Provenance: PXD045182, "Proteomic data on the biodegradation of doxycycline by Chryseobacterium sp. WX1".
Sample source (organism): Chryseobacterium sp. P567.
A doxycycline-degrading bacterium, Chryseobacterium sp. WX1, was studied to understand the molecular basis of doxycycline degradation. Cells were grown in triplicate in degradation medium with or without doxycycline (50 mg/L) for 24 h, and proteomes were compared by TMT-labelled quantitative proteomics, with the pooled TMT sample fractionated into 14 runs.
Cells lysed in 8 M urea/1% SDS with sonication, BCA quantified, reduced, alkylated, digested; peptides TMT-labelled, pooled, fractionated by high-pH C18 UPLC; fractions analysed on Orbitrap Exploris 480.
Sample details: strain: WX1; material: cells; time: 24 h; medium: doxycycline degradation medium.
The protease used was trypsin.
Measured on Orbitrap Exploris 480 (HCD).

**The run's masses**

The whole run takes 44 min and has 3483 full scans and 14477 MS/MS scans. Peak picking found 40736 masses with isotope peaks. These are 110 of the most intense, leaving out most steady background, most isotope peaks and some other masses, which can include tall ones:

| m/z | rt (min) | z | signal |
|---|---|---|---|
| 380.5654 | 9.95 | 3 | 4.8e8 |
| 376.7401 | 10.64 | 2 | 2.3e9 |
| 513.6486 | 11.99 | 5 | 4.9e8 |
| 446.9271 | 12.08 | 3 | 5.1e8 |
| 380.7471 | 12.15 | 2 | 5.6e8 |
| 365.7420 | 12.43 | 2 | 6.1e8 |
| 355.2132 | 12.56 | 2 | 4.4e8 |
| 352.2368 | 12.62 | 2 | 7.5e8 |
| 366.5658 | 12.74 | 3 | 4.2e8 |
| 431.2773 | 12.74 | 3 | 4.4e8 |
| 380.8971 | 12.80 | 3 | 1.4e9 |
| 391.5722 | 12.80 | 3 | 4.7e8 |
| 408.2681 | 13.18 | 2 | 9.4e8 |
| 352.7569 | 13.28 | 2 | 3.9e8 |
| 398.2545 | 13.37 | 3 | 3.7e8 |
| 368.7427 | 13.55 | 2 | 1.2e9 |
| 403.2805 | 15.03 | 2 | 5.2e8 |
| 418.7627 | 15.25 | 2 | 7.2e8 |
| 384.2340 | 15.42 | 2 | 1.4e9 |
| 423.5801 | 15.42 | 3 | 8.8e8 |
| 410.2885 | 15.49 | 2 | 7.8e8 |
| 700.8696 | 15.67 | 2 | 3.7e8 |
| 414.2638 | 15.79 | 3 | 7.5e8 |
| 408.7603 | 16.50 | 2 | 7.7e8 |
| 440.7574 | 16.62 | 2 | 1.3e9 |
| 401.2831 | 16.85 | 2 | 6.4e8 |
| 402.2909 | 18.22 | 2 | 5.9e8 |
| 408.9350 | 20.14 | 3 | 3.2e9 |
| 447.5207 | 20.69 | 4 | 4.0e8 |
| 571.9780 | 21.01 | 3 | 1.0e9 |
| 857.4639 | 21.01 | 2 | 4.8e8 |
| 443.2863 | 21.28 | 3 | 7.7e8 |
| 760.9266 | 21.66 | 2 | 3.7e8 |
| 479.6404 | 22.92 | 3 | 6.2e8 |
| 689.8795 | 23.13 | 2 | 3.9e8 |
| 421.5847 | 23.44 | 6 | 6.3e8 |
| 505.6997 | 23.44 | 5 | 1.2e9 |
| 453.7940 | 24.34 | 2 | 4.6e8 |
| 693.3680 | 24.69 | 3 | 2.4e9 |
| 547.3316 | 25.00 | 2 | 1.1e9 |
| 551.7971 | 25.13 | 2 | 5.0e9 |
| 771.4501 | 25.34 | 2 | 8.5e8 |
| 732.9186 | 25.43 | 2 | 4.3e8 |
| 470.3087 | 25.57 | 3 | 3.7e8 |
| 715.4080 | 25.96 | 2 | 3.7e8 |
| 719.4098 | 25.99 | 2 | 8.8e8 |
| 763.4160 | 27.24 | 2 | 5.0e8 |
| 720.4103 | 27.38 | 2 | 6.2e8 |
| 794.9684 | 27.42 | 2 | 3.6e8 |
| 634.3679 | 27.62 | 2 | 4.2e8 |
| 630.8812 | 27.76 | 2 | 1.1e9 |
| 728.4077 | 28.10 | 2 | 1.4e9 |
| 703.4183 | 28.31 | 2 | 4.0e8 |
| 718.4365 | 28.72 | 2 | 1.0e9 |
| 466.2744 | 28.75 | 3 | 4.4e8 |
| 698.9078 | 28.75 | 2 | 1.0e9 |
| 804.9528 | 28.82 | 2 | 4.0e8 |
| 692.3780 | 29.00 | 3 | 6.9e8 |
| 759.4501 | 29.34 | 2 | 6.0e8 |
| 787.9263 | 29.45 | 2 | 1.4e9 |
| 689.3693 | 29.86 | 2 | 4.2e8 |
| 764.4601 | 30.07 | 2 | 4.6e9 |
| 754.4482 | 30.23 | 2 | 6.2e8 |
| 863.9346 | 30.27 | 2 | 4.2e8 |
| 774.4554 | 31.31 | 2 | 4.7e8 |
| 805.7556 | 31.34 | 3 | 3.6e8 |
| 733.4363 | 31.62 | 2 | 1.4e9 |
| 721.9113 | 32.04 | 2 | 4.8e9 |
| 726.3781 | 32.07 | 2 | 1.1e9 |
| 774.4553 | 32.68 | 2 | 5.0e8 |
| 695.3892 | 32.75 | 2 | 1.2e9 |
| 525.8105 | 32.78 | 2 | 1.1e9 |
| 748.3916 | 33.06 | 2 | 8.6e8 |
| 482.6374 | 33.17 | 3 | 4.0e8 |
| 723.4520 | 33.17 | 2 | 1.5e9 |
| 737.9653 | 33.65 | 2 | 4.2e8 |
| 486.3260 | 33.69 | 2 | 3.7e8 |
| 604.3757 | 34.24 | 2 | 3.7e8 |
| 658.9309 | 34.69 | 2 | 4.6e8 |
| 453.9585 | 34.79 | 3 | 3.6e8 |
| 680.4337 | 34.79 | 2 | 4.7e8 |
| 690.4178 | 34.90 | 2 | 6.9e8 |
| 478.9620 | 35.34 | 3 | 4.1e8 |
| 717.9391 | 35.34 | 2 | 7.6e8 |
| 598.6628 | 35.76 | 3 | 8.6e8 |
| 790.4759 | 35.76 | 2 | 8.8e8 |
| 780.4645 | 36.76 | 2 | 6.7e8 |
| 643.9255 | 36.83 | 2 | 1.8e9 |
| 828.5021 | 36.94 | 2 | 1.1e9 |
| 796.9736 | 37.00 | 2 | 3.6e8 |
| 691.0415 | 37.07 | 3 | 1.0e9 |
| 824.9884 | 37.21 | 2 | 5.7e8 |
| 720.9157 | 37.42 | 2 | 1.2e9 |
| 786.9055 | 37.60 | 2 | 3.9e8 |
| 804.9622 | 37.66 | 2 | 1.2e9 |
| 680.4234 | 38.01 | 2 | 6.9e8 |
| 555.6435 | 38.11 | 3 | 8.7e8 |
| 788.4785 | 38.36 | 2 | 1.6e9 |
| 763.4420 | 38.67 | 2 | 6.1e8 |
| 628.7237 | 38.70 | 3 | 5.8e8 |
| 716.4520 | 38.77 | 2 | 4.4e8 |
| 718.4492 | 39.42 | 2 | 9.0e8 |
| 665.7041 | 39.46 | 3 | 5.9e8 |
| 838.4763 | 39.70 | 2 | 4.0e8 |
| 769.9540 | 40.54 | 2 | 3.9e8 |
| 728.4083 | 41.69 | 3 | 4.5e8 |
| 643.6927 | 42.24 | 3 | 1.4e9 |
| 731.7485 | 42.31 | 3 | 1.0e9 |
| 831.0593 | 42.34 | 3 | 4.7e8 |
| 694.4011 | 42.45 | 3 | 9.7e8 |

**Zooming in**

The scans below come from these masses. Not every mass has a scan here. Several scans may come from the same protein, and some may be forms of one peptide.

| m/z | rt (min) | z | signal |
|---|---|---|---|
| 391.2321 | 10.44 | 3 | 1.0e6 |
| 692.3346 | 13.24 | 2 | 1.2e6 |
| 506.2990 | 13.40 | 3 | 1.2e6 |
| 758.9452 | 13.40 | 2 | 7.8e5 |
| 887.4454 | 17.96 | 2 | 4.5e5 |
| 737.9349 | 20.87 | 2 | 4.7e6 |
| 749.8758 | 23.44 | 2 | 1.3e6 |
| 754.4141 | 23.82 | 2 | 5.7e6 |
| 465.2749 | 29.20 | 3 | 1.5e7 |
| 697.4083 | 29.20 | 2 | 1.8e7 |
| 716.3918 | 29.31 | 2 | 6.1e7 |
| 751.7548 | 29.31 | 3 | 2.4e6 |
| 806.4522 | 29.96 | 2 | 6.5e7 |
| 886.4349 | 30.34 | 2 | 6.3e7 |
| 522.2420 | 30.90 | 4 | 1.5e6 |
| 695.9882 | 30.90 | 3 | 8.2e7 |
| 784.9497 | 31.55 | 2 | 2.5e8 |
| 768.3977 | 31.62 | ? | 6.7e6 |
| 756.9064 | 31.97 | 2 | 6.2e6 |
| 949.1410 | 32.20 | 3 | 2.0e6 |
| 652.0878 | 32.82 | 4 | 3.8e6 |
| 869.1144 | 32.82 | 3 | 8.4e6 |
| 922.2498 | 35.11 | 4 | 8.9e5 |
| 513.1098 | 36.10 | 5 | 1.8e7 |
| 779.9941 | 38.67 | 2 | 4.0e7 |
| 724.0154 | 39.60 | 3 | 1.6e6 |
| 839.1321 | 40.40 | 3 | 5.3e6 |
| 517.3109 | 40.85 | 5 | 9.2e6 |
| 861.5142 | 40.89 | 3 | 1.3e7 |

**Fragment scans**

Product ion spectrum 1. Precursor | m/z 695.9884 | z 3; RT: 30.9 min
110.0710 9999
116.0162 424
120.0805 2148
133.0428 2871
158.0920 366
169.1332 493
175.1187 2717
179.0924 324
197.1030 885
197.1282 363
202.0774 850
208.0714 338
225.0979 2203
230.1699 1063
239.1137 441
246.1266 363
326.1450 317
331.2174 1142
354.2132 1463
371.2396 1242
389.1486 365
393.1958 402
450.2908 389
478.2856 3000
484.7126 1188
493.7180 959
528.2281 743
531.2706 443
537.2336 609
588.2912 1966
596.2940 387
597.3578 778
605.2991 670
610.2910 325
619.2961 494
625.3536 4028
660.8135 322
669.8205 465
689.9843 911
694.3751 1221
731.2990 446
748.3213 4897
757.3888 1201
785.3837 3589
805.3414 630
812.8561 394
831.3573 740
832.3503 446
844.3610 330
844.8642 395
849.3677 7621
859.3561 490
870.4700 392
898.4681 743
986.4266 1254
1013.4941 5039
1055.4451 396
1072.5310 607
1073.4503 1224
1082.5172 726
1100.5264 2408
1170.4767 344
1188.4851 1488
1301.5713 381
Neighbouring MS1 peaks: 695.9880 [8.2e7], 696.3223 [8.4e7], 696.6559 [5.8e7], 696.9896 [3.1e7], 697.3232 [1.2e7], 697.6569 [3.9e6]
Matches: {"[+229.1629]-TFFC[+57.0215]IDSHTC[+57.0215]GC[+57.0215]PVR": "99%"}
From: 4-hydroxyproline epimerase (EU348_07835, A0A411DLF8, Chryseobacterium indologenes)
Interpreted peaks: y1 at 175.1187, y3 at 371.2396, y4 at 531.2706, y5 at 588.2912, y6 at 748.3213, y7 at 849.3677, y8 at 986.4266, y8^2 at 493.7180, y9 at 1073.4503, y9^2 at 537.2336, y10 at 1188.4851, y11 at 1301.5713, y12^2 at 731.2990, b1 at 331.2174, b2 at 478.2856, b3 at 625.3536, b4 at 785.3837, b5 at 898.4681, b6 at 1013.4941, b7 at 1100.5264, b8^2 at 619.2961, b9^2 at 669.8205, y1-17 at 158.0920, y3-17 at 354.2132, y7-18 at 831.3573, y7-17 at 832.3503, y8-18^2 at 484.7126, y9-18 at 1055.4451, y9-18^2 at 528.2281, y10-18 at 1170.4767, b7-18 at 1082.5172, b8-18^2 at 610.2910, b9-18^2 at 660.8135, a2 at 450.2908, a3 at 597.3578, a4 at 757.3888, a5 at 870.4700, a7 at 1072.5310, parent-18^3 at 689.9843, PV-28 internal at 169.1332, SH-28 internal at 197.1030, PV internal at 197.1282, SH internal at 225.0979, HT internal at 239.1137, SHT internal at 326.1450, C[+57.0215]ID internal at 389.1486, imm H at 110.0710, imm F at 120.0805, imm C(cam) at 133.0428, tag ion at 230.1699

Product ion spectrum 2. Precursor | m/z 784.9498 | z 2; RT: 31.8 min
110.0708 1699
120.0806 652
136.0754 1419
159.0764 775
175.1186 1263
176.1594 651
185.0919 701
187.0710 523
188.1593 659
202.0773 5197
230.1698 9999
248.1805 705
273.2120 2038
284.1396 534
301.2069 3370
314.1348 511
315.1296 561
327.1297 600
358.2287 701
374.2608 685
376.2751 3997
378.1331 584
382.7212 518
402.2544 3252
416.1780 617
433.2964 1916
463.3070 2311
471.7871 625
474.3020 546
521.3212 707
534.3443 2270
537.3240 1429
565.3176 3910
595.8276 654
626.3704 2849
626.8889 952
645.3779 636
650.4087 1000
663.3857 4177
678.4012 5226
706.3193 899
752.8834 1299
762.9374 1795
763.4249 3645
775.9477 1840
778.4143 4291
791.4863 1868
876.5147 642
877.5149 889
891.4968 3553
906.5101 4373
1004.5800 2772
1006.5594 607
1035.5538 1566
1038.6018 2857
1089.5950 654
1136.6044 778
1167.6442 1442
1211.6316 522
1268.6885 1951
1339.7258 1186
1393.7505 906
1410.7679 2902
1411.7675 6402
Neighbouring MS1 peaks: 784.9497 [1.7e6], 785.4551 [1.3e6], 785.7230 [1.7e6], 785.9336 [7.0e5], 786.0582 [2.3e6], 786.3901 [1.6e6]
Matches: {"[+229.1629]-ATYLIDETGK[+229.1629]": "99%"}
From: Thioredoxin peroxidase (EG352_01650, A0A1Z3VZB8, Chryseobacterium indologenes)
Interpreted peaks: y1 at 376.2751, y2 at 433.2964, y3 at 534.3443, y4 at 663.3857, y5 at 778.4143, y6 at 891.4968, y7 at 1004.5800, y8 at 1167.6442, y9 at 1268.6885, b1 at 301.2069, b2 at 402.2544, b3 at 565.3176, b4 at 678.4012, b5 at 791.4863, b6 at 906.5101, b7 at 1035.5538, b8 at 1136.6044, y4-18 at 645.3779, a1 at 273.2120, a2 at 374.2608, a3 at 537.3240, a4 at 650.4087, parent-18^2 at 775.9477, TG internal at 159.0764, imm Y at 136.0754, tag ion at 230.1698

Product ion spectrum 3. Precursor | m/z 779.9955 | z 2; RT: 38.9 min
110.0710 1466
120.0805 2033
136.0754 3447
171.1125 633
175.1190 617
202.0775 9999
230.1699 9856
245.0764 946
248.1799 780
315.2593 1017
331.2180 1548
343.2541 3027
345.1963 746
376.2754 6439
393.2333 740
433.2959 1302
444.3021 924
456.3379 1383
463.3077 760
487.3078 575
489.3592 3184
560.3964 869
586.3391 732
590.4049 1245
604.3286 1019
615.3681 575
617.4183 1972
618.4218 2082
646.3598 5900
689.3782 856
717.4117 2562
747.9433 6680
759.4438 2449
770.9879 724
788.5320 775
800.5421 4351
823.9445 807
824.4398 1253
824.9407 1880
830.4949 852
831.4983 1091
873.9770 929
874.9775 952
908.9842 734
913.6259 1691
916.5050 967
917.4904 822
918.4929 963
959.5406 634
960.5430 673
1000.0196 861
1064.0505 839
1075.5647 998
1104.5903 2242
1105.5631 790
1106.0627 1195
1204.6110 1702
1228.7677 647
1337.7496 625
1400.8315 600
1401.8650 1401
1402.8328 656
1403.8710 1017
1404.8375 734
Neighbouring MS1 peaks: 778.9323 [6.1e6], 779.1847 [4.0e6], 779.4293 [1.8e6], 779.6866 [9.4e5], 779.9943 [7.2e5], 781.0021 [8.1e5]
Matches: {"[+229.1629]-TISDIPLTLK[+229.1629]": "99%"}
From: DNA ligase (ligA, A0A411DR48, Chryseobacterium indologenes)
Interpreted peaks: y1 at 376.2754, y2 at 489.3592, y3 at 590.4049, y5 at 800.5421, y6 at 913.6259, y9 at 1228.7677, b1 at 331.2180, b2 at 444.3021, b4 at 646.3598, b5 at 759.4438, parent-18^2 at 770.9879, tag ion at 230.1699

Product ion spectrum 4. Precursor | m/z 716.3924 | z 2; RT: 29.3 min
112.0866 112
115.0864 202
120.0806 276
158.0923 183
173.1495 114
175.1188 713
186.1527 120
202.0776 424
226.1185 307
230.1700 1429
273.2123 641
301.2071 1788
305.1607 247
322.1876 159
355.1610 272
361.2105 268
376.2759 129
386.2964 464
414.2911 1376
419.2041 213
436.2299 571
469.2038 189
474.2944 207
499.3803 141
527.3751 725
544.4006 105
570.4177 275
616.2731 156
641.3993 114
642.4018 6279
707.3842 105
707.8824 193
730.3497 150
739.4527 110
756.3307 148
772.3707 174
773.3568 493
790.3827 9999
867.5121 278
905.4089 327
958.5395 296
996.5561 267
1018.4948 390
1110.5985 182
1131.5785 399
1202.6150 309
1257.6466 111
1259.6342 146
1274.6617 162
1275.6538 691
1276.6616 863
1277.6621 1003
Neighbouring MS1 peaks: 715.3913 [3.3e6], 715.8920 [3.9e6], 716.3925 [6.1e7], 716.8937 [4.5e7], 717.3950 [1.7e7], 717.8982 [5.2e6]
Matches: {"[+229.1629]-AIIDPQENFR": "99%"}
From: 4-hydroxyproline epimerase (EU348_07835, A0A411DLF8, Chryseobacterium indologenes)
Interpreted peaks: y1 at 175.1188, y2 at 322.1876, y3 at 436.2299, y6 at 790.3827, y7 at 905.4089, y8 at 1018.4948, y9 at 1131.5785, b1 at 301.2071, b2 at 414.2911, b3 at 527.3751, b4 at 642.4018, b5 at 739.4527, b6 at 867.5121, b7 at 996.5561, b8 at 1110.5985, y1-17 at 158.0923, y2-17 at 305.1607, y3-17 at 419.2041, y6-18 at 772.3707, y6-17 at 773.3568, a1 at 273.2123, a2 at 386.2964, a3 at 499.3803, parent-18^2 at 707.3842, parent-17^2 at 707.8824, PQ internal at 226.1185, PQE internal at 355.1610, PQEN internal at 469.2038, PQENF internal at 616.2731, imm R-17 at 112.0866, imm F at 120.0806, tag ion at 230.1700

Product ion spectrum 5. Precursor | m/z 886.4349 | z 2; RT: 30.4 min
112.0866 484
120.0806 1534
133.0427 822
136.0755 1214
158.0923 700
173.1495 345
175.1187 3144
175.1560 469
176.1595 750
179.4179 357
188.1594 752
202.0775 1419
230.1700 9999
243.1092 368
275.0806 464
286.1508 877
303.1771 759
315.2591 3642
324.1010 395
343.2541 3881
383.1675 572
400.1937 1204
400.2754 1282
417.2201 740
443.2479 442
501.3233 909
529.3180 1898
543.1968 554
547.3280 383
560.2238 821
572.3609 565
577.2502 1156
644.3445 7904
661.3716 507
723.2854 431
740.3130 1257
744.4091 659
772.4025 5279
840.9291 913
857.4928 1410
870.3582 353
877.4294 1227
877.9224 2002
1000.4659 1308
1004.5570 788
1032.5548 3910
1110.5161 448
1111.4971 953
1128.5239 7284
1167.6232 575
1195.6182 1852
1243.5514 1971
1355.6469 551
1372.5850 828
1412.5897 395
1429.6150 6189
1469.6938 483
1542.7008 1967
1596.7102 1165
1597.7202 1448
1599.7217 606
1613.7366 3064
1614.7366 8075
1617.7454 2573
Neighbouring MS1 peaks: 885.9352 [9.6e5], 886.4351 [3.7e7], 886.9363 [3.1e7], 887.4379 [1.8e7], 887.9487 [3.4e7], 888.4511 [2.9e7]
Matches: {"[+229.1629]-IGEDQIFYC[+57.0215]NQR": "99%"}
From: Fe-S cluster assembly protein SufB (sufB, A0A411DRQ0, Chryseobacterium indologenes)
Interpreted peaks: y1 at 175.1187, y2 at 303.1771, y3 at 417.2201, y4 at 577.2502, y5 at 740.3130, y7 at 1000.4659, y8 at 1128.5239, y9 at 1243.5514, y10 at 1372.5850, y11 at 1429.6150, b1 at 343.2541, b2 at 400.2754, b3 at 529.3180, b4 at 644.3445, b5 at 772.4025, b7 at 1032.5548, b8 at 1195.6182, b9 at 1355.6469, b10 at 1469.6938, y1-17 at 158.0923, y2-17 at 286.1508, y3-17 at 400.1937, y4-17 at 560.2238, y5-17 at 723.2854, y6-17 at 870.3582, y8-17 at 1111.4971, y11-17 at 1412.5897, a1 at 315.2591, a3 at 501.3233, a5 at 744.4091, a7 at 1004.5570, a8 at 1167.6232, parent-18^2 at 877.4294, parent-17^2 at 877.9224, NQ internal at 243.1092, C[+57.0215]N internal at 275.0806, YC[+57.0215] internal at 324.1010, imm R-17 at 112.0866, imm F at 120.0806, imm C(cam) at 133.0427, imm Y at 136.0755, tag ion at 230.1700

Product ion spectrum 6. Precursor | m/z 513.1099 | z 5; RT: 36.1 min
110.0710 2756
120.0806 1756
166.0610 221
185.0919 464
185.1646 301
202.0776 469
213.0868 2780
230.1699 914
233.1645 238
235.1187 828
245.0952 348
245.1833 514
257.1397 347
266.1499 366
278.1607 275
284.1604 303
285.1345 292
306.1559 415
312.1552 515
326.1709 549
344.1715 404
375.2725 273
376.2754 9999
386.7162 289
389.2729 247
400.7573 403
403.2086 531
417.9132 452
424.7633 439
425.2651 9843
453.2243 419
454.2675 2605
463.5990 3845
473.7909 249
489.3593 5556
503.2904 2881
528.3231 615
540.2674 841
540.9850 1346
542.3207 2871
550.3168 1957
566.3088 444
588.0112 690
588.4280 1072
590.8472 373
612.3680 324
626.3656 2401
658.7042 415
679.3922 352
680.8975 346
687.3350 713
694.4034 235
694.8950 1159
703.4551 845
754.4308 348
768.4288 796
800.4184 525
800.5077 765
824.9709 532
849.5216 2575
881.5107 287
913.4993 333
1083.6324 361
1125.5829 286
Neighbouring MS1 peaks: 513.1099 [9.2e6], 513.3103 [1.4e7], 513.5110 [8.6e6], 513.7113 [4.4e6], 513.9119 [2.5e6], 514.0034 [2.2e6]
Matches: {"[+229.1629]-K[+229.1629]FDPHPAHFILPDVIK[+229.1629]": "99%"}
From: MBL fold metallo-hydrolase (EG352_21405, A0AAD0Z0Q2, Chryseobacterium indologenes)
Interpreted peaks: y1 at 376.2754, y2 at 489.3593, y2^2 at 245.1833, y3 at 588.4280, y4 at 703.4551, y5 at 800.5077, y5^2 at 400.7573, b3 at 849.5216, b3^2 at 425.2651, b4^2 at 473.7909, b5 at 1083.6324, b5^2 at 542.3207, b6^2 at 590.8472, b7^2 at 626.3656, b7^3 at 417.9132, b8^2 at 694.8950, b8^3 at 463.5990, b9^2 at 768.4288, b10^2 at 824.9709, b10^3 at 550.3168, b11^2 at 881.5107, b11^3 at 588.0112, b13^3 at 658.7042, DP-28 internal at 185.0919, DP internal at 213.0868, PH internal at 235.1187, HF-28 internal at 257.1397, HF internal at 285.1345, HPA internal at 306.1559, PDV internal at 312.1552, LPD internal at 326.1709, PHPA internal at 403.2086, PAHF internal at 453.2243, PHPAH internal at 540.2674, PAHFI internal at 566.3088, PAHFIL internal at 679.3922, PHPAHF internal at 687.3350, imm H at 110.0710, imm F at 120.0806, tag ion at 230.1699

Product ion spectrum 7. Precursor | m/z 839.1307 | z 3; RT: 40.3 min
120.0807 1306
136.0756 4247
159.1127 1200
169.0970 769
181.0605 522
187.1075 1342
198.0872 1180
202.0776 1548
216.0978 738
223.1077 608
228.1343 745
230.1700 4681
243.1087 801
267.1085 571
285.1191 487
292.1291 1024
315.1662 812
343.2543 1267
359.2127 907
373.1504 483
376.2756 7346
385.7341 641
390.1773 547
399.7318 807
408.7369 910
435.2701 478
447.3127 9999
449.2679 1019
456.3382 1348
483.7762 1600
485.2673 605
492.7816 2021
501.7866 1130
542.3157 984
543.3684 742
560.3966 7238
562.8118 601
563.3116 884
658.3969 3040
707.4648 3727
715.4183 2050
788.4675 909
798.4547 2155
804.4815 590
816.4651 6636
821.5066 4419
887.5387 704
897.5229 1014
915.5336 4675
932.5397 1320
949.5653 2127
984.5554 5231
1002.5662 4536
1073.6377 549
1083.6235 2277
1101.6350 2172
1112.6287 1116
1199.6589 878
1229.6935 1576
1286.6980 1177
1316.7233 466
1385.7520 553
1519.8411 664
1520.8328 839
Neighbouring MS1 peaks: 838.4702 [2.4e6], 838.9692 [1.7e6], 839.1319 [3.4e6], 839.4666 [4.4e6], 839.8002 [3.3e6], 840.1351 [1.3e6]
Matches: {"[+229.1629]-ILSDGTVSVQSSYQNFLAK[+229.1629]": "99%"}
From: Threonylcarbamoyladenosine tRNA methylthiotransferase MtaB (mtaB, A0AAD1DXD4, Chryseobacterium indologenes)
Interpreted peaks: y1 at 376.2756, y2 at 447.3127, y3 at 560.3966, y4 at 707.4648, y5 at 821.5066, y6 at 949.5653, y7 at 1112.6287, y8 at 1199.6589, y9 at 1286.6980, b1 at 343.2543, b2 at 456.3382, b3 at 543.3684, b4 at 658.3969, b5 at 715.4183, b6 at 816.4651, b7 at 915.5336, b8 at 1002.5662, b9 at 1101.6350, b10 at 1229.6935, b11 at 1316.7233, y5-17 at 804.4815, y6-17 at 932.5397, b6-18 at 798.4547, b7-18 at 897.5229, b8-18 at 984.5554, b9-18 at 1083.6235, b12-18 at 1385.7520, a6 at 788.4675, a7 at 887.5387, a9 at 1073.6377, VS-28 internal at 159.1127, VS-18 internal at 169.0970, VS internal at 187.1075, QS-18 internal at 198.0872, QS internal at 216.0978, VQ internal at 228.1343, QN internal at 243.1087, YQ internal at 292.1291, SVQ internal at 315.1662, QNF internal at 390.1773, imm F at 120.0807, imm Y at 136.0756, tag ion at 230.1700

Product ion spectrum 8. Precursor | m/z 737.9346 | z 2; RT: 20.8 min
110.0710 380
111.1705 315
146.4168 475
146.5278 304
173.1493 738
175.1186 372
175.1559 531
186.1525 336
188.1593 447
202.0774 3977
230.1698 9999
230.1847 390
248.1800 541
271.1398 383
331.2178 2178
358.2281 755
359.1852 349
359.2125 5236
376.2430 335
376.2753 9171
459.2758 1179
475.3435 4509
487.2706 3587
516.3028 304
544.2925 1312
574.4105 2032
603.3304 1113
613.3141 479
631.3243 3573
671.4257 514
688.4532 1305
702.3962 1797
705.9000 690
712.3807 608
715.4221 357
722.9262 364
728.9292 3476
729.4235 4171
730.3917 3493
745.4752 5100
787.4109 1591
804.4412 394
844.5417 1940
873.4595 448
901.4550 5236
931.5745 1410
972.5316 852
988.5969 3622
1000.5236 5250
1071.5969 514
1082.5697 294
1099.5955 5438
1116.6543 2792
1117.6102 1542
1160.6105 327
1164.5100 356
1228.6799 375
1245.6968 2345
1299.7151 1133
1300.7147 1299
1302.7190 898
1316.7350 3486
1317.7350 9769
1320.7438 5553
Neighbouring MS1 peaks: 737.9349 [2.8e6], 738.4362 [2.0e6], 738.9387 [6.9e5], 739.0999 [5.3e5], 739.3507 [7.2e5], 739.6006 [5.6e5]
Matches: {"[+229.1629]-Q[+0.9840]QGSVGNVVK[+229.1629]": "99%"}
From: MotA/TolQ/ExbB proton channel family protein (EG352_12705, A0AAD0YX51, Chryseobacterium indologenes)
Interpreted peaks: y1 at 376.2753, y2 at 475.3435, y3 at 574.4105, y4 at 688.4532, y5 at 745.4752, y6 at 844.5417, y7 at 931.5745, y8 at 988.5969, y9 at 1116.6543, b1 at 359.2125, b2 at 487.2706, b3 at 544.2925, b4 at 631.3243, b5 at 730.3917, b6 at 787.4109, b7 at 901.4550, b8 at 1000.5236, b9 at 1099.5955, y4-17 at 671.4257, b4-18 at 613.3141, b5-18 at 712.3807, b9-17 at 1082.5697, a1 at 331.2178, a2 at 459.2758, a4 at 603.3304, a5 at 702.3962, a7 at 873.4595, a8 at 972.5316, a9 at 1071.5969, parent-18^2 at 728.9292, parent-17^2 at 729.4235, VGN internal at 271.1398, tag ion at 230.1698

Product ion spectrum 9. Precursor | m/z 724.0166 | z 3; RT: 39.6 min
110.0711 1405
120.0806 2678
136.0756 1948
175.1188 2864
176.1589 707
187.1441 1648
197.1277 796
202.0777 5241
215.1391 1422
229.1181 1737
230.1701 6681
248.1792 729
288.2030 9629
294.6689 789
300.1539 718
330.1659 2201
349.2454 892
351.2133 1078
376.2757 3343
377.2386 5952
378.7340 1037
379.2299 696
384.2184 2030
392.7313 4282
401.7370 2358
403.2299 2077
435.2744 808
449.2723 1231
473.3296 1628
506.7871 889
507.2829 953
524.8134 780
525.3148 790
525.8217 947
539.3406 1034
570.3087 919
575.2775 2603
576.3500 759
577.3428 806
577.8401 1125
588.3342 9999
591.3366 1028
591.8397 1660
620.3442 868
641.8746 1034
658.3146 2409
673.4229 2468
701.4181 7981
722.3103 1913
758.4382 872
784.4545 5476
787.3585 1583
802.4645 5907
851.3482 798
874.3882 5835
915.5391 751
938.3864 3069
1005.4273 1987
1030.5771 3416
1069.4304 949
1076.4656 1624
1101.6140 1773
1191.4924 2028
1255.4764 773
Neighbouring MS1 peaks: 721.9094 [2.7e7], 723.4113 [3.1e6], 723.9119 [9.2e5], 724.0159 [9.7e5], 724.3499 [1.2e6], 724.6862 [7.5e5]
Matches: {"[+229.1629]-FPNLTIDAMSEM[+15.9949]GDDLR": "99%"}
From: Thioredoxin peroxidase (EG352_01650, A0A1Z3VZB8, Chryseobacterium indologenes)
Interpreted peaks: y1 at 175.1188, y2 at 288.2030, y3 at 403.2299, y5 at 575.2775, y6 at 722.3103, y7 at 851.3482, y8 at 938.3864, y9 at 1069.4304, b1 at 377.2386, b3 at 588.3342, b4 at 701.4181, b5 at 802.4645, b7 at 1030.5771, b8 at 1101.6140, y6-64 at 658.3146, y7-64 at 787.3585, y8-64 at 874.3882, y9-64 at 1005.4273, y10-64 at 1076.4656, y11-64 at 1191.4924, b5-18 at 784.4545, a1 at 349.2454, a4 at 673.4229, LT-28 internal at 187.1441, LT-18 internal at 197.1277, LT internal at 215.1391, ID internal at 229.1181, IDA internal at 300.1539, TID internal at 330.1659, imm F at 120.0806, tag ion at 230.1701

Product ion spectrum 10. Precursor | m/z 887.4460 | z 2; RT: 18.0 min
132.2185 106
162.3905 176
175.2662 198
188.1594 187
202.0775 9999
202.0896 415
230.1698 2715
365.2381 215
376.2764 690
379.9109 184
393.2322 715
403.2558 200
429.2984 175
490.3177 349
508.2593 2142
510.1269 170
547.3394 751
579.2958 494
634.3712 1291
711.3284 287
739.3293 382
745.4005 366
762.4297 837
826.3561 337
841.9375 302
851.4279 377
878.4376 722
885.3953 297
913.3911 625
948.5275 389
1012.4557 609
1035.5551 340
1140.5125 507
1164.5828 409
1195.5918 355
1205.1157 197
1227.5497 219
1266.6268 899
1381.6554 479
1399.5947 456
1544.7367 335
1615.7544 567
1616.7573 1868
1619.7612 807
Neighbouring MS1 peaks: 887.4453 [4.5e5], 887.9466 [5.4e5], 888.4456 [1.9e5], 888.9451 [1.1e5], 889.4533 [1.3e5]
Matches: {"[+229.1629]-YDAC[+57.0215]SSVQSGNK[+229.1629]": "99%"}
From: AraC family transcriptional regulator (EU348_07410, A0A411DKV9, Chryseobacterium indologenes)
Interpreted peaks: y1 at 376.2764, y2 at 490.3177, y3 at 547.3394, y4 at 634.3712, y5 at 762.4297, y7 at 948.5275, y8 at 1035.5551, y9 at 1195.5918, y10 at 1266.6268, y11 at 1381.6554, b1 at 393.2322, b2 at 508.2593, b3 at 579.2958, b4 at 739.3293, b5 at 826.3561, b6 at 913.3911, b7 at 1012.4557, b8 at 1140.5125, b9 at 1227.5497, y5-17 at 745.4005, a1 at 365.2381, a4 at 711.3284, a6 at 885.3953, parent-18^2 at 878.4376, tag ion at 230.1698

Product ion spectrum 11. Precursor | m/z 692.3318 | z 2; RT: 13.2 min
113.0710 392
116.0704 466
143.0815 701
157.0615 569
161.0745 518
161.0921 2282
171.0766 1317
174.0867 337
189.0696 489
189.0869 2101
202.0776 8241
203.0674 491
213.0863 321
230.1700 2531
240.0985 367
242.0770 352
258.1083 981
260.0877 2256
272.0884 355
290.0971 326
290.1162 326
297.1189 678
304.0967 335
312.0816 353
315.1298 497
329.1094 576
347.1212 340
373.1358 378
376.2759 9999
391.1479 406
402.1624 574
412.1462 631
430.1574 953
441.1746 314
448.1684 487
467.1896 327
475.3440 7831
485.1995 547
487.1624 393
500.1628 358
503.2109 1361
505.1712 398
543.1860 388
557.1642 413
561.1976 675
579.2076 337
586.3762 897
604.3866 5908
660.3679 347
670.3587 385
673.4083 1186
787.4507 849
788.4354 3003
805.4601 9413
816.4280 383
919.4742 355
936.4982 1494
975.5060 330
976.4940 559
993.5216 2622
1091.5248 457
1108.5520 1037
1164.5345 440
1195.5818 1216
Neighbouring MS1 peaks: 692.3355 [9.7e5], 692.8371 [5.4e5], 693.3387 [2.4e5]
Matches: {"TSSDGMNSEVK[+229.1629]": "99%"}
From: Uncharacterized protein (EU348_09640, A0A411DM40, Chryseobacterium indologenes)
Interpreted peaks: y1 at 376.2759, y2 at 475.3440, y3 at 604.3866, y5 at 805.4601, y6 at 936.4982, y7 at 993.5216, y8 at 1108.5520, y9 at 1195.5818, b2 at 189.0869, b4 at 391.1479, b5 at 448.1684, b6 at 579.2076, y3-18 at 586.3762, y4-18 at 673.4083, y5-18 at 787.4507, y5-17 at 788.4354, y6-17 at 919.4742, y7-18 at 975.5060, y7-17 at 976.4940, y8-17 at 1091.5248, b2-18 at 171.0766, b3-18 at 258.1083, b4-18 at 373.1358, b5-18 at 430.1574, b6-18 at 561.1976, a2 at 161.0921, GM-28 internal at 161.0745, GM internal at 189.0696, SD internal at 203.0674, SDG-18 internal at 242.0770, SDG internal at 260.0877, SSD-18 internal at 272.0884, SSD internal at 290.0971, DGM internal at 304.0967, SSDG internal at 347.1212, tag ion at 230.1700

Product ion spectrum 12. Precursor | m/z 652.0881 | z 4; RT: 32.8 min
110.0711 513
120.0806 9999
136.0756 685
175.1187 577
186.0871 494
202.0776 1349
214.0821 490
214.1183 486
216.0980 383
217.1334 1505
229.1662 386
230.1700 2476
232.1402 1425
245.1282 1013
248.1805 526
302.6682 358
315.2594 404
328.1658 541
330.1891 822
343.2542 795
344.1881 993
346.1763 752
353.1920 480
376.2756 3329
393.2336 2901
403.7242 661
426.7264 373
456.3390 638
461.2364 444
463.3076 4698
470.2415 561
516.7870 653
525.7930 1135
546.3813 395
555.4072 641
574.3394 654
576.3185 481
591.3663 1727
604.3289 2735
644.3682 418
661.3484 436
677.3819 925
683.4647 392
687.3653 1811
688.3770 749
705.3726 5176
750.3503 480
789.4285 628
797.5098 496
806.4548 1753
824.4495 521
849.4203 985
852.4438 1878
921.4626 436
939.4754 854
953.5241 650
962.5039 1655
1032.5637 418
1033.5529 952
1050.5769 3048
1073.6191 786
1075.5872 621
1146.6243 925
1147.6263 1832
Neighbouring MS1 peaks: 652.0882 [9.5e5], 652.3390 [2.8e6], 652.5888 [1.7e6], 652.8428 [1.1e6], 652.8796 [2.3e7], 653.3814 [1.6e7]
Matches: {"[+229.1629]-YPNTFSSGSANVTPFTNQSK[+229.1629]": "99%"}
From: OmpA family protein (EU348_05920, A0A411DK54, Chryseobacterium indologenes)
Interpreted peaks: y1 at 376.2756, y2 at 463.3076, y3 at 591.3663, y5 at 806.4548, y6 at 953.5241, y7 at 1050.5769, y7^2 at 525.7930, y8^2 at 576.3185, b1 at 393.2336, b3 at 604.3289, b4 at 705.3726, b5 at 852.4438, b6 at 939.4754, y3-17 at 574.3394, y4-17 at 688.3770, y5-17 at 789.4285, y7-18 at 1032.5637, y7-17 at 1033.5529, y7-18^2 at 516.7870, b4-18 at 687.3653, b6-18 at 921.4626, a4 at 677.3819, a5 at 824.4495, AN internal at 186.0871, NV internal at 214.1183, NT internal at 216.0980, PF-28 internal at 217.1334, PF internal at 245.1282, TPF-18 internal at 328.1658, TPF internal at 346.1763, imm F at 120.0806, imm Y at 136.0756, tag ion at 230.1700

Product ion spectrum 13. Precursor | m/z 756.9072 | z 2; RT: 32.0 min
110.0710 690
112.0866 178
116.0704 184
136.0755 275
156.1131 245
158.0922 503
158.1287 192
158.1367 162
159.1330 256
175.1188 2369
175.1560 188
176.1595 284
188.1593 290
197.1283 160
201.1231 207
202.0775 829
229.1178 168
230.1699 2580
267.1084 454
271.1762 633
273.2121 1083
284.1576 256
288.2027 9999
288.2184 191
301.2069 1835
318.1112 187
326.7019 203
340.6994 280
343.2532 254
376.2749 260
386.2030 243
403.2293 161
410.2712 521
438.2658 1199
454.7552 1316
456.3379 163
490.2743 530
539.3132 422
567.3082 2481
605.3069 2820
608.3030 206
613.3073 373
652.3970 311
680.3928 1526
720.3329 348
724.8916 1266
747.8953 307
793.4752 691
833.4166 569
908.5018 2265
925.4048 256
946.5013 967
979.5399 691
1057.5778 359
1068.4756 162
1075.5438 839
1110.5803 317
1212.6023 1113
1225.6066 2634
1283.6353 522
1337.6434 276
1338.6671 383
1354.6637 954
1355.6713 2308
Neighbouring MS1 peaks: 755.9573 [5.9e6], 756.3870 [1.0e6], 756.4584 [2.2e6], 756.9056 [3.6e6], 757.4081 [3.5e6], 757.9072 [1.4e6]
Matches: {"[+229.1629]-AHEILDAMDLR": "99%"}
From: TIGR02452 family protein (EU348_19295, A0A411DU71, Chryseobacterium indologenes)
Interpreted peaks: y1 at 175.1188, y2 at 288.2027, y3 at 403.2293, y5 at 605.3069, y6 at 720.3329, y7 at 833.4166, y8 at 946.5013, y9 at 1075.5438, y10 at 1212.6023, b1 at 301.2069, b2 at 438.2658, b3 at 567.3082, b4 at 680.3928, b5 at 793.4752, b6 at 908.5018, b6^2 at 454.7552, b7 at 979.5399, b7^2 at 490.2743, b8 at 1110.5803, b9 at 1225.6066, b9^2 at 613.3073, y1-17 at 158.0922, y2-17 at 271.1762, y3-17 at 386.2030, a1 at 273.2121, a2 at 410.2712, a3 at 539.3132, a4 at 652.3970, parent-18^2 at 747.8953, LD-28 internal at 201.1231, LD internal at 229.1178, HE internal at 267.1084, DAM internal at 318.1112, imm H at 110.0710, imm R-17 at 112.0866, tag ion at 230.1699

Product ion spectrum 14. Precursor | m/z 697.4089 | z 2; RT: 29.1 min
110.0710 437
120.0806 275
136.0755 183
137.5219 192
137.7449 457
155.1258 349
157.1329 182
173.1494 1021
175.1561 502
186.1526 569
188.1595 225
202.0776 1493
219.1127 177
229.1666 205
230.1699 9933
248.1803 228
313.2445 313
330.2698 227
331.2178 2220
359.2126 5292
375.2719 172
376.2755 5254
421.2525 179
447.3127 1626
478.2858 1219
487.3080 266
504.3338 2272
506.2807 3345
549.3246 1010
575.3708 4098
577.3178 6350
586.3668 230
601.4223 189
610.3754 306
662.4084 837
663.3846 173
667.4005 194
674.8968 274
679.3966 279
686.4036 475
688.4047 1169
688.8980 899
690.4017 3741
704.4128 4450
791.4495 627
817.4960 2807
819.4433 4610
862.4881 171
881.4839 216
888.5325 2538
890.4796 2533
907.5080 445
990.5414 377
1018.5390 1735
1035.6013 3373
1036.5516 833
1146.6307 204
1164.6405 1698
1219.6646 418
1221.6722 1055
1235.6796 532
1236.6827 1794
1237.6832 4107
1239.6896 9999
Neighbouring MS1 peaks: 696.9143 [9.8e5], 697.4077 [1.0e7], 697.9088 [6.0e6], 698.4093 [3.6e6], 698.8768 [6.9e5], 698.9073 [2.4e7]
Matches: {"[+229.1629]-EFAIEAQK[+229.1629]": "99%"}
From: Fe-S cluster assembly protein SufB (sufB, A0A411DRQ0, Chryseobacterium indologenes)
Interpreted peaks: y1 at 376.2755, y2 at 504.3338, y3 at 575.3708, y4 at 704.4128, y5 at 817.4960, y6 at 888.5325, y7 at 1035.6013, b1 at 359.2126, b2 at 506.2807, b3 at 577.3178, b4 at 690.4017, b5 at 819.4433, b6 at 890.4796, b7 at 1018.5390, y2-17 at 487.3080, y4-18 at 686.4036, a1 at 331.2178, a2 at 478.2858, a3 at 549.3246, a4 at 662.4084, a5 at 791.4495, a6 at 862.4881, a7 at 990.5414, parent-18^2 at 688.4047, parent-17^2 at 688.8980, FA internal at 219.1127, imm F at 120.0806, tag ion at 230.1699

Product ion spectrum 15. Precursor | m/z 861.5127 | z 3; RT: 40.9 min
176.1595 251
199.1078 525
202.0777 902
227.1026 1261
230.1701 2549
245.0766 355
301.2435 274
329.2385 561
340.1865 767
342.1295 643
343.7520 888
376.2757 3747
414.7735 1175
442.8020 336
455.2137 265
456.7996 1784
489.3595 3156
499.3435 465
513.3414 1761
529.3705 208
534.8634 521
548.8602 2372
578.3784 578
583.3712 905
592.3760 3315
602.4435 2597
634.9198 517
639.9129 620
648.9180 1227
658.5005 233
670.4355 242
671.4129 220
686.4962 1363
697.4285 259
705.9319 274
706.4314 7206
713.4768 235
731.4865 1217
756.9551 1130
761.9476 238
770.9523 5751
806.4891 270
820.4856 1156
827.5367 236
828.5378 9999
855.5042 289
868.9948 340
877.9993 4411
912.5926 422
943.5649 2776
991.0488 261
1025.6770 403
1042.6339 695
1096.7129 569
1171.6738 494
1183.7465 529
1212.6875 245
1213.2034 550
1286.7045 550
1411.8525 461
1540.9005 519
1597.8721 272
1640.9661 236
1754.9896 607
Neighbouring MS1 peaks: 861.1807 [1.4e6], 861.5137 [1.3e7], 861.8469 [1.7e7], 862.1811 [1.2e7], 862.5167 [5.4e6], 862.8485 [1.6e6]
Matches: {"[+229.1629]-VK[+229.1629]PELASLDEVDPELLK[+229.1629]": "99%"}
From: Fe-S cluster assembly protein SufB (sufB, A0A411DRQ0, Chryseobacterium indologenes)
Interpreted peaks: y1 at 376.2757, y2 at 489.3595, y3 at 602.4435, y4 at 731.4865, y5 at 828.5378, y5^2 at 414.7735, y6 at 943.5649, y7 at 1042.6339, y8 at 1171.6738, y9 at 1286.7045, b1 at 329.2385, b2 at 686.4962, b2^2 at 343.7520, b4 at 912.5926, b4^2 at 456.7996, b5 at 1025.6770, b5^2 at 513.3414, b6 at 1096.7129, b6^2 at 548.8602, b7 at 1183.7465, b7^2 at 592.3760, b8^2 at 648.9180, b9 at 1411.8525, b9^2 at 706.4314, b10 at 1540.9005, b10^2 at 770.9523, b11^2 at 820.4856, b12 at 1754.9896, b12^2 at 877.9993, b14^2 at 991.0488, y4-18 at 713.4768, b7-18^2 at 583.3712, b8-18^2 at 639.9129, b9-18^2 at 697.4285, b10-18^2 at 761.9476, b12-18^2 at 868.9948, a1 at 301.2435, a2 at 658.5005, parent-18^3 at 855.5042, PE-28 internal at 199.1078, PE internal at 227.1026, DE internal at 245.0766, PEL internal at 340.1865, DPE internal at 342.1295, DPEL internal at 455.2137, tag ion at 230.1701

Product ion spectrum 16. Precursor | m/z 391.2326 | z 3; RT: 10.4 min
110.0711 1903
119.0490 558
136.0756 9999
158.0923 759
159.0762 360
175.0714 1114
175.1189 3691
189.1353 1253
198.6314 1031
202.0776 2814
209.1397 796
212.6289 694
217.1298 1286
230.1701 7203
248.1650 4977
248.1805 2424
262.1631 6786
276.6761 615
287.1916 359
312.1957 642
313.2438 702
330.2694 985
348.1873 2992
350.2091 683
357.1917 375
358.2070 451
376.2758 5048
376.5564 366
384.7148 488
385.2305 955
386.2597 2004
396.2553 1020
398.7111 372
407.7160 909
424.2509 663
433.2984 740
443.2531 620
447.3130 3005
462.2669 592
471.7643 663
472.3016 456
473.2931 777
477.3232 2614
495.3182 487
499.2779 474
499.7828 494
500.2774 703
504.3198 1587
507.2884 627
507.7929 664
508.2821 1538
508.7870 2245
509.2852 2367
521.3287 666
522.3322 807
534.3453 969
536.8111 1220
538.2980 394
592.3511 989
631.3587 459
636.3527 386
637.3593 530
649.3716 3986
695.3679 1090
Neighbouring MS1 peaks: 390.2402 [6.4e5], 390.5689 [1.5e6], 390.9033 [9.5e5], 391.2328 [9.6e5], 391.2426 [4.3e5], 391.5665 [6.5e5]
Matches: unassigned

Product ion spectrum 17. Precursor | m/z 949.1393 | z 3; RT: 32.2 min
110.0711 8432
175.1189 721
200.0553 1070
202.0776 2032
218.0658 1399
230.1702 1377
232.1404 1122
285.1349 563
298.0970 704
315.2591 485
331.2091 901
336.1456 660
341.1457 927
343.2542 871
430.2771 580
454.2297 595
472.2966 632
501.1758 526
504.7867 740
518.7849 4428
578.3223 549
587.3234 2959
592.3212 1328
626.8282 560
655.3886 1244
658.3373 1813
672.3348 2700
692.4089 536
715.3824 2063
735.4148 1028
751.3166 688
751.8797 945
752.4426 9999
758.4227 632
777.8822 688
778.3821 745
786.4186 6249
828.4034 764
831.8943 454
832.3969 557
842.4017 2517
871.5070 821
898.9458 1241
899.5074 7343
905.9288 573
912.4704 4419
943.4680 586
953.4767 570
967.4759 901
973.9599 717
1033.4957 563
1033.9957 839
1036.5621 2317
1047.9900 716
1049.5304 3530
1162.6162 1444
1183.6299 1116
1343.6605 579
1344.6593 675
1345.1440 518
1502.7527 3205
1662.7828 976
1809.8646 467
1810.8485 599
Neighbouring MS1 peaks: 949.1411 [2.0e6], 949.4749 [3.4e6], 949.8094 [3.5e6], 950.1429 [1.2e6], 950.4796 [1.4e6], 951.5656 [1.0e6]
Matches: {"[+229.1629]-IEDQAIHFC[+57.0215]PNELHC[+57.0215]PPQVVGR": "99%"}
From: DNA ligase (ligA, A0A411DR48, Chryseobacterium indologenes)
Interpreted peaks: y1 at 175.1189, y2 at 232.1404, y3 at 331.2091, y4 at 430.2771, y6 at 655.3886, y7 at 752.4426, y8 at 912.4704, y9 at 1049.5304, y10 at 1162.6162, y13 at 1502.7527, y13^2 at 751.8797, y14 at 1662.7828, y14^2 at 831.8943, y15 at 1809.8646, y16^2 at 973.9599, b1 at 343.2542, b2 at 472.2966, b3 at 587.3234, b4 at 715.3824, b5 at 786.4186, b6 at 899.5074, b7 at 1036.5621, b7^2 at 518.7849, b8 at 1183.6299, b8^2 at 592.3212, b9 at 1343.6605, b9^2 at 672.3348, b11^2 at 777.8822, b12^2 at 842.4017, b13^2 at 898.9458, b14^2 at 967.4759, y7-17 at 735.4148, a1 at 315.2591, a5 at 758.4227, a6 at 871.5070, parent-17^3 at 943.4680, HF internal at 285.1349, HC[+57.0215] internal at 298.0970, PNE internal at 341.1457, PNEL internal at 454.2297, C[+57.0215]PNE internal at 501.1758, PNELHC[+57.0215] internal at 751.3166, imm H at 110.0711, tag ion at 230.1702, b11^2 13C at 778.3821, y14^2 13C at 832.3969, b9 13C at 1344.6593

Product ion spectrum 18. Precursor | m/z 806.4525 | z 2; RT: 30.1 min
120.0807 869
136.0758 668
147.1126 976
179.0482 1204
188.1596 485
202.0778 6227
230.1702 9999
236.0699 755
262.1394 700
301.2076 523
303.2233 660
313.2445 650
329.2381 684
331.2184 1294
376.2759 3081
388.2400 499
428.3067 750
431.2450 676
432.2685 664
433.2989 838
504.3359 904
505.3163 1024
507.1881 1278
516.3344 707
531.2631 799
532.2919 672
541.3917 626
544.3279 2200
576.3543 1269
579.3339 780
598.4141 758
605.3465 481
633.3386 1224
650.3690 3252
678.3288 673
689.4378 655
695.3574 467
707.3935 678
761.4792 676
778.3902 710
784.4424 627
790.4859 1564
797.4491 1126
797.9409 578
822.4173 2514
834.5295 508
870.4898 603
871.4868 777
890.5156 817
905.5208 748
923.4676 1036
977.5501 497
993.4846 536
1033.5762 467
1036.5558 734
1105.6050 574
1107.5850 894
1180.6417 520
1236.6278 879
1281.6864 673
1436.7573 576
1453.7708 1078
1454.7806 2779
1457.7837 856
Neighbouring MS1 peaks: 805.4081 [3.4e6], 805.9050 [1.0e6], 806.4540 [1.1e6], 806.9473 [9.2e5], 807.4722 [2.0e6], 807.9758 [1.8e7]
Matches: {"[+229.1629]-TTFQDTLAEK[+229.1629]": "99%"}
From: Fe-S cluster assembly protein SufB (sufB, A0A411DRQ0, Chryseobacterium indologenes)
Interpreted peaks: y1 at 376.2759, y2 at 505.3163, y3 at 576.3543, y4 at 689.4378, y5 at 790.4859, y6 at 905.5208, y7 at 1033.5762, y8 at 1180.6417, y9 at 1281.6864, b1 at 331.2184, b2 at 432.2685, b3 at 579.3339, b4 at 707.3935, b5 at 822.4173, b6 at 923.4676, b7 at 1036.5558, b8 at 1107.5850, b9 at 1236.6278, a1 at 303.2233, parent-18^2 at 797.4491, parent-17^2 at 797.9409, imm F at 120.0807, tag ion at 230.1702

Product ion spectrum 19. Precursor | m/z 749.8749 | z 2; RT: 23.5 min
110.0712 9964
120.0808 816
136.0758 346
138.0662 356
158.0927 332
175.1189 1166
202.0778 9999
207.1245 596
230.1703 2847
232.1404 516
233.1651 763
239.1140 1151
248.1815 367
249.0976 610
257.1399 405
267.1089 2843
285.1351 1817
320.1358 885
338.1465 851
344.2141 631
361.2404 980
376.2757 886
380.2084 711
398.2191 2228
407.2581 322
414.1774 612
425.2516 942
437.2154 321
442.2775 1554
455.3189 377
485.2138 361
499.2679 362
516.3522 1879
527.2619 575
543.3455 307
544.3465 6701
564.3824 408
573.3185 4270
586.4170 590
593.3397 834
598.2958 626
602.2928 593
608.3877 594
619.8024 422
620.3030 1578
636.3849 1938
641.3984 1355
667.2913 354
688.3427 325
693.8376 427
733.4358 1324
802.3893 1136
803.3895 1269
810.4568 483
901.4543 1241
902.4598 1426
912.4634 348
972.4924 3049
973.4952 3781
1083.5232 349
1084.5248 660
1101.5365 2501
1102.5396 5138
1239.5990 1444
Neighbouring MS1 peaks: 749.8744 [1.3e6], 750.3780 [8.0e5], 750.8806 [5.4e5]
Matches: {"IFHEAVNDMPLGR": "99%"}
From: Thioredoxin peroxidase (EG352_01650, A0A1Z3VZB8, Chryseobacterium indologenes)
Interpreted peaks: y1 at 175.1189, y2 at 232.1404, y4 at 442.2775, y5 at 573.3185, y6 at 688.3427, y7 at 802.3893, y8 at 901.4543, y9 at 972.4924, y10 at 1101.5365, y11^2 at 619.8024, b3 at 398.2191, b4 at 527.2619, b5 at 598.2958, y1-17 at 158.0927, y4-17 at 425.2516, y10-18 at 1083.5232, b3-18 at 380.2084, a2 at 233.1651, a4 at 499.2679, HEA-18 internal at 320.1358, HEA internal at 338.1465, FHE internal at 414.1774, HEAV internal at 437.2154, FHEA internal at 485.2138, imm H at 110.0712, imm F at 120.0808, y8 13C at 902.4598

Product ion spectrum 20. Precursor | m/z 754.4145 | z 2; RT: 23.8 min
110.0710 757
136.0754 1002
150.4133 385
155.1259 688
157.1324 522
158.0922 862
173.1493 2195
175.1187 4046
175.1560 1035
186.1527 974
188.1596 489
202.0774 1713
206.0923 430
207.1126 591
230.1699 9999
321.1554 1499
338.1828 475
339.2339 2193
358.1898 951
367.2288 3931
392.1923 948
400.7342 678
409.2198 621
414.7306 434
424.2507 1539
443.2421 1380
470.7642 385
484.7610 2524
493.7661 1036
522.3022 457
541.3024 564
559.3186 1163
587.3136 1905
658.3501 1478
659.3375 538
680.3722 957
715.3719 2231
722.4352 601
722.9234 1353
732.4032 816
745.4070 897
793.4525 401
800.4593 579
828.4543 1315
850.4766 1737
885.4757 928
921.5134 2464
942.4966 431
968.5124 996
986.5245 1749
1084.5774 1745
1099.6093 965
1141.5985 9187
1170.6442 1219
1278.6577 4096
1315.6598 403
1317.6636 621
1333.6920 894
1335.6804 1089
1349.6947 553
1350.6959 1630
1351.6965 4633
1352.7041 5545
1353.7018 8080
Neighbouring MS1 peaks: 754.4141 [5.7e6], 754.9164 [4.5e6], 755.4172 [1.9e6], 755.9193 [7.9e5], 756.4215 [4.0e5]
Matches: {"[+229.1629]-HGYAGIGTIAYR": "50%", "[+229.1629]-HGYAGIGTLAYR": "50%"}
I/L variants: identical fragment masses.
From: OmpA family protein (EU348_05920, A0A411DK54, Chryseobacterium indologenes)
Interpreted peaks under the best match: y1 at 175.1187, y2 at 338.1828, y3 at 409.2198, y4 at 522.3022, y6 at 680.3722, y7 at 793.4525, y8 at 850.4766, y9 at 921.5134, y10 at 1084.5774, y11 at 1141.5985, b1 at 367.2288, b2 at 424.2507, b3 at 587.3136, b4 at 658.3501, b5 at 715.3719, b6 at 828.4543, b6^2 at 414.7306, b7 at 885.4757, b7^2 at 443.2421, b8 at 986.5245, b8^2 at 493.7661, b9 at 1099.6093, b10 at 1170.6442, y1-17 at 158.0922, y2-17 at 321.1554, y3-17 at 392.1923, b8-18 at 968.5124, b8-18^2 at 484.7610, b9-18^2 at 541.3024, a1 at 339.2339, a3 at 559.3186, a6 at 800.4593, parent-18^2 at 745.4070, imm H at 110.0710, imm Y at 136.0754, tag ion at 230.1699

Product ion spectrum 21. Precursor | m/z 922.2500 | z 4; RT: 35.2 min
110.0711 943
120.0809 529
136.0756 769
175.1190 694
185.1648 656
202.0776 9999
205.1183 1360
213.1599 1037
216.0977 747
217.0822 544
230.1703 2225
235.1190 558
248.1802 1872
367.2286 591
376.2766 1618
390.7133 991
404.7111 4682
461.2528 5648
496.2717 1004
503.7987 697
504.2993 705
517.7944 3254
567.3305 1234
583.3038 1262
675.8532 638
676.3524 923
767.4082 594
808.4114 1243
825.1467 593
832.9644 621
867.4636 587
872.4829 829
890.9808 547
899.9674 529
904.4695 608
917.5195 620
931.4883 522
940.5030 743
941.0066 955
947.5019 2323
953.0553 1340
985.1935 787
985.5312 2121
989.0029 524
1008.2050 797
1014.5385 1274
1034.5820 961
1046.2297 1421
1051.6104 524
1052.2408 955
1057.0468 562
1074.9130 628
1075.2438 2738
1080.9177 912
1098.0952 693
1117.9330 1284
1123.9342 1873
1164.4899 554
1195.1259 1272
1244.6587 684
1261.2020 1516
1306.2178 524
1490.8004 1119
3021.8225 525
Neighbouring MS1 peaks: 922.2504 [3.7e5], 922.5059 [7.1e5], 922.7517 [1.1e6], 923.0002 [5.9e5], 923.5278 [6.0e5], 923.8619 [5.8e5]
Matches: {"[+229.1629]-HESPQLIVIEN[+0.9840]GK[+229.1629]PVNSASHQDISLSQIVS": "85%", "another sequence or form": "15%"}
From: Bacillithiol system redox-active protein YtxJ (ytxJ, A0A411DMY4, Chryseobacterium indologenes)
Interpreted peaks: y2 at 205.1183, b1 at 367.2286, b2 at 496.2717, b3 at 583.3038, b5 at 808.4114, b5^2 at 404.7111, b6^2 at 461.2528, b7 at 1034.5820, b7^2 at 517.7944, b8^2 at 567.3305, b11 at 1490.8004, b22^3 at 947.5019, b23^3 at 985.1935, b26^3 at 1080.9177, b6-17 at 904.4695, imm H at 110.0711, tag ion at 230.1703, b23^3 13C at 985.5312

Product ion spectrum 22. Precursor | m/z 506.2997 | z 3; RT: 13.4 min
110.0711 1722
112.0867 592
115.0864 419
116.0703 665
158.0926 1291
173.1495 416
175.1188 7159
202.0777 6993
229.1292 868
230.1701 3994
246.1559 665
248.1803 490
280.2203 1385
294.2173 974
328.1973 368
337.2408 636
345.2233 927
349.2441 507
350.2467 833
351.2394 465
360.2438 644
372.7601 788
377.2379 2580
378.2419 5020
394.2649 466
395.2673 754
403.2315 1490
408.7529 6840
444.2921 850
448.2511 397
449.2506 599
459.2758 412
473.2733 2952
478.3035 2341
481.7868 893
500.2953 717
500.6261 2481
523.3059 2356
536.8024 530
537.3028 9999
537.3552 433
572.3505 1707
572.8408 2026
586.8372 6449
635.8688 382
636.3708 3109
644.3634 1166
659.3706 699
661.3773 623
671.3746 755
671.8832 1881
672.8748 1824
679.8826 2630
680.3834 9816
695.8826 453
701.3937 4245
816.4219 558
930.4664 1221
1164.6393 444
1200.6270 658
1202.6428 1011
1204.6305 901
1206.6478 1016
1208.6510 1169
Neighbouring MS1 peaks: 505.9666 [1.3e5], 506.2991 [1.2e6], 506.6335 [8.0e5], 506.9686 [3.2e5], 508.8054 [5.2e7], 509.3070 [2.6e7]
Matches: {"[+229.1629]-K[+229.1629]NDEQVVAR": "99%"}
From: MotA/TolQ/ExbB proton channel family protein (EG352_12705, A0AAD0YX51, Chryseobacterium indologenes)
Interpreted peaks: y1 at 175.1188, y2 at 246.1559, y3 at 345.2233, y4 at 444.2921, y5 at 572.3505, y6 at 701.3937, y7 at 816.4219, y8 at 930.4664, b1^2 at 294.2173, b2^2 at 351.2394, b3^2 at 408.7529, b4^2 at 473.2733, b5^2 at 537.3028, b6^2 at 586.8372, b7^2 at 636.3708, b8^2 at 671.8832, y1-17 at 158.0926, y2-17 at 229.1292, y3-17 at 328.1973, parent-18^3 at 500.2953, parent-17^3 at 500.6261, imm R-17 at 112.0867, tag ion at 230.1701

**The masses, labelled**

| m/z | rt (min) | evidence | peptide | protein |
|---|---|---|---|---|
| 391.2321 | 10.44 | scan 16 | unknown | - |
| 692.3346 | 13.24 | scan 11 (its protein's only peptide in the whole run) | TSSDGMNSEVK[+229.1629] | Uncharacterized protein (A0A411DM40) (rests on one peptide) |
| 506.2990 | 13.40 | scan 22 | [+229.1629]-K[+229.1629]NDEQVVAR | MotA/TolQ/ExbB proton channel family protein (A0AAD0YX51) |
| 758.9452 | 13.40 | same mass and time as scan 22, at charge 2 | [+229.1629]-K[+229.1629]NDEQVVAR | MotA/TolQ/ExbB proton channel family protein (A0AAD0YX51) |
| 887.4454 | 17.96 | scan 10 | [+229.1629]-YDAC[+57.0215]SSVQSGNK[+229.1629] | AraC family transcriptional regulator (A0A411DKV9) |
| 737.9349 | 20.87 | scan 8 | [+229.1629]-Q[+0.9840]QGSVGNVVK[+229.1629] | MotA/TolQ/ExbB proton channel family protein (A0AAD0YX51) |
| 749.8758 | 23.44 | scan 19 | IFHEAVNDMPLGR | Thioredoxin peroxidase (A0A1Z3VZB8) |
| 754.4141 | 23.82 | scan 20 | [+229.1629]-HGYAGIGTIAYR (I or L uncertain) | OmpA family protein (A0A411DK54) |
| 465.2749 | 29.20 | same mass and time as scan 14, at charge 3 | [+229.1629]-EFAIEAQK[+229.1629] | sufB |
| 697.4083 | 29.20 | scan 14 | [+229.1629]-EFAIEAQK[+229.1629] | sufB |
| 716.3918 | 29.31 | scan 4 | [+229.1629]-AIIDPQENFR | 4-hydroxyproline epimerase (A0A411DLF8) |
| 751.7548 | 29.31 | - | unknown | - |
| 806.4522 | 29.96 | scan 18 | [+229.1629]-TTFQDTLAEK[+229.1629] | sufB |
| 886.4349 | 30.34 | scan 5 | [+229.1629]-IGEDQIFYC[+57.0215]NQR | sufB |
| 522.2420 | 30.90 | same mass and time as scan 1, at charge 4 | [+229.1629]-TFFC[+57.0215]IDSHTC[+57.0215]GC[+57.0215]PVR | 4-hydroxyproline epimerase (A0A411DLF8) |
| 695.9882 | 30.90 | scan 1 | [+229.1629]-TFFC[+57.0215]IDSHTC[+57.0215]GC[+57.0215]PVR | 4-hydroxyproline epimerase (A0A411DLF8) |
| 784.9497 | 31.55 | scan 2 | [+229.1629]-ATYLIDETGK[+229.1629] | Thioredoxin peroxidase (A0A1Z3VZB8) |
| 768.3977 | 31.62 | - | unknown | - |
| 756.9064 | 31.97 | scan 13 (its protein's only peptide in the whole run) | [+229.1629]-AHEILDAMDLR | TIGR02452 family protein (A0A411DU71) (rests on one peptide) |
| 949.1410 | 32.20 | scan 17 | [+229.1629]-IEDQAIHFC[+57.0215]PNELHC[+57.0215]PPQVVGR | ligA |
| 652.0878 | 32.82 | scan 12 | [+229.1629]-YPNTFSSGSANVTPFTNQSK[+229.1629] | OmpA family protein (A0A411DK54) |
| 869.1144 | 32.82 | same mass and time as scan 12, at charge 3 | [+229.1629]-YPNTFSSGSANVTPFTNQSK[+229.1629] | OmpA family protein (A0A411DK54) |
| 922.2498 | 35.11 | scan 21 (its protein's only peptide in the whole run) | [+229.1629]-HESPQLIVIEN[+0.9840]GK[+229.1629]PVNSASHQDISLSQIVS | ytxJ (rests on one peptide) |
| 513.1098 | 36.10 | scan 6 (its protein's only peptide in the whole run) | [+229.1629]-K[+229.1629]FDPHPAHFILPDVIK[+229.1629] | MBL fold metallo-hydrolase (A0AAD0Z0Q2) (rests on one peptide) |
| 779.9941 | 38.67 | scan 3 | [+229.1629]-TISDIPLTLK[+229.1629] | ligA |
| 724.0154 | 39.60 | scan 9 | [+229.1629]-FPNLTIDAMSEM[+15.9949]GDDLR | Thioredoxin peroxidase (A0A1Z3VZB8) |
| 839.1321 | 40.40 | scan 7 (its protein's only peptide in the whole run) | [+229.1629]-ILSDGTVSVQSSYQNFLAK[+229.1629] | mtaB (rests on one peptide) |
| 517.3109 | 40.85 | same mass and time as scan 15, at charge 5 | [+229.1629]-VK[+229.1629]PELASLDEVDPELLK[+229.1629] | sufB |
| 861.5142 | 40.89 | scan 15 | [+229.1629]-VK[+229.1629]PELASLDEVDPELLK[+229.1629] | sufB |

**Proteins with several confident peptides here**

- Scans 1 and 4: 2 peptides of 4-hydroxyproline epimerase (EU348_07835, A0A411DLF8, Chryseobacterium indologenes). These scans cover residues 4-18 and 173-182 of its 332 residues.
- Scans 2, 9 and 19: 3 peptides of Thioredoxin peroxidase (EG352_01650, A0A1Z3VZB8, Chryseobacterium indologenes). These scans cover residues 8-24 and 141-163 of its 210 residues.
- Scans 3 and 17: 2 peptides of DNA ligase (ligA, A0A411DR48, Chryseobacterium indologenes). These scans cover residues 150-159 and 414-435 of its 668 residues.
- Scans 5, 14, 15 and 18: 4 peptides of Fe-S cluster assembly protein SufB (sufB, A0A411DRQ0, Chryseobacterium indologenes). These scans cover residues 93-109, 140-149, 427-438 and 464-471 of its 482 residues.
- Scans 8 and 22: 2 peptides of MotA/TolQ/ExbB proton channel family protein (EG352_12705, A0AAD0YX51, Chryseobacterium indologenes). These scans cover residues 7-15 and 140-149 of its 287 residues.
- Scans 12 and 20: 2 peptides of OmpA family protein (EU348_05920, A0A411DK54, Chryseobacterium indologenes). These scans cover residues 31-50 and 162-173 of its 508 residues.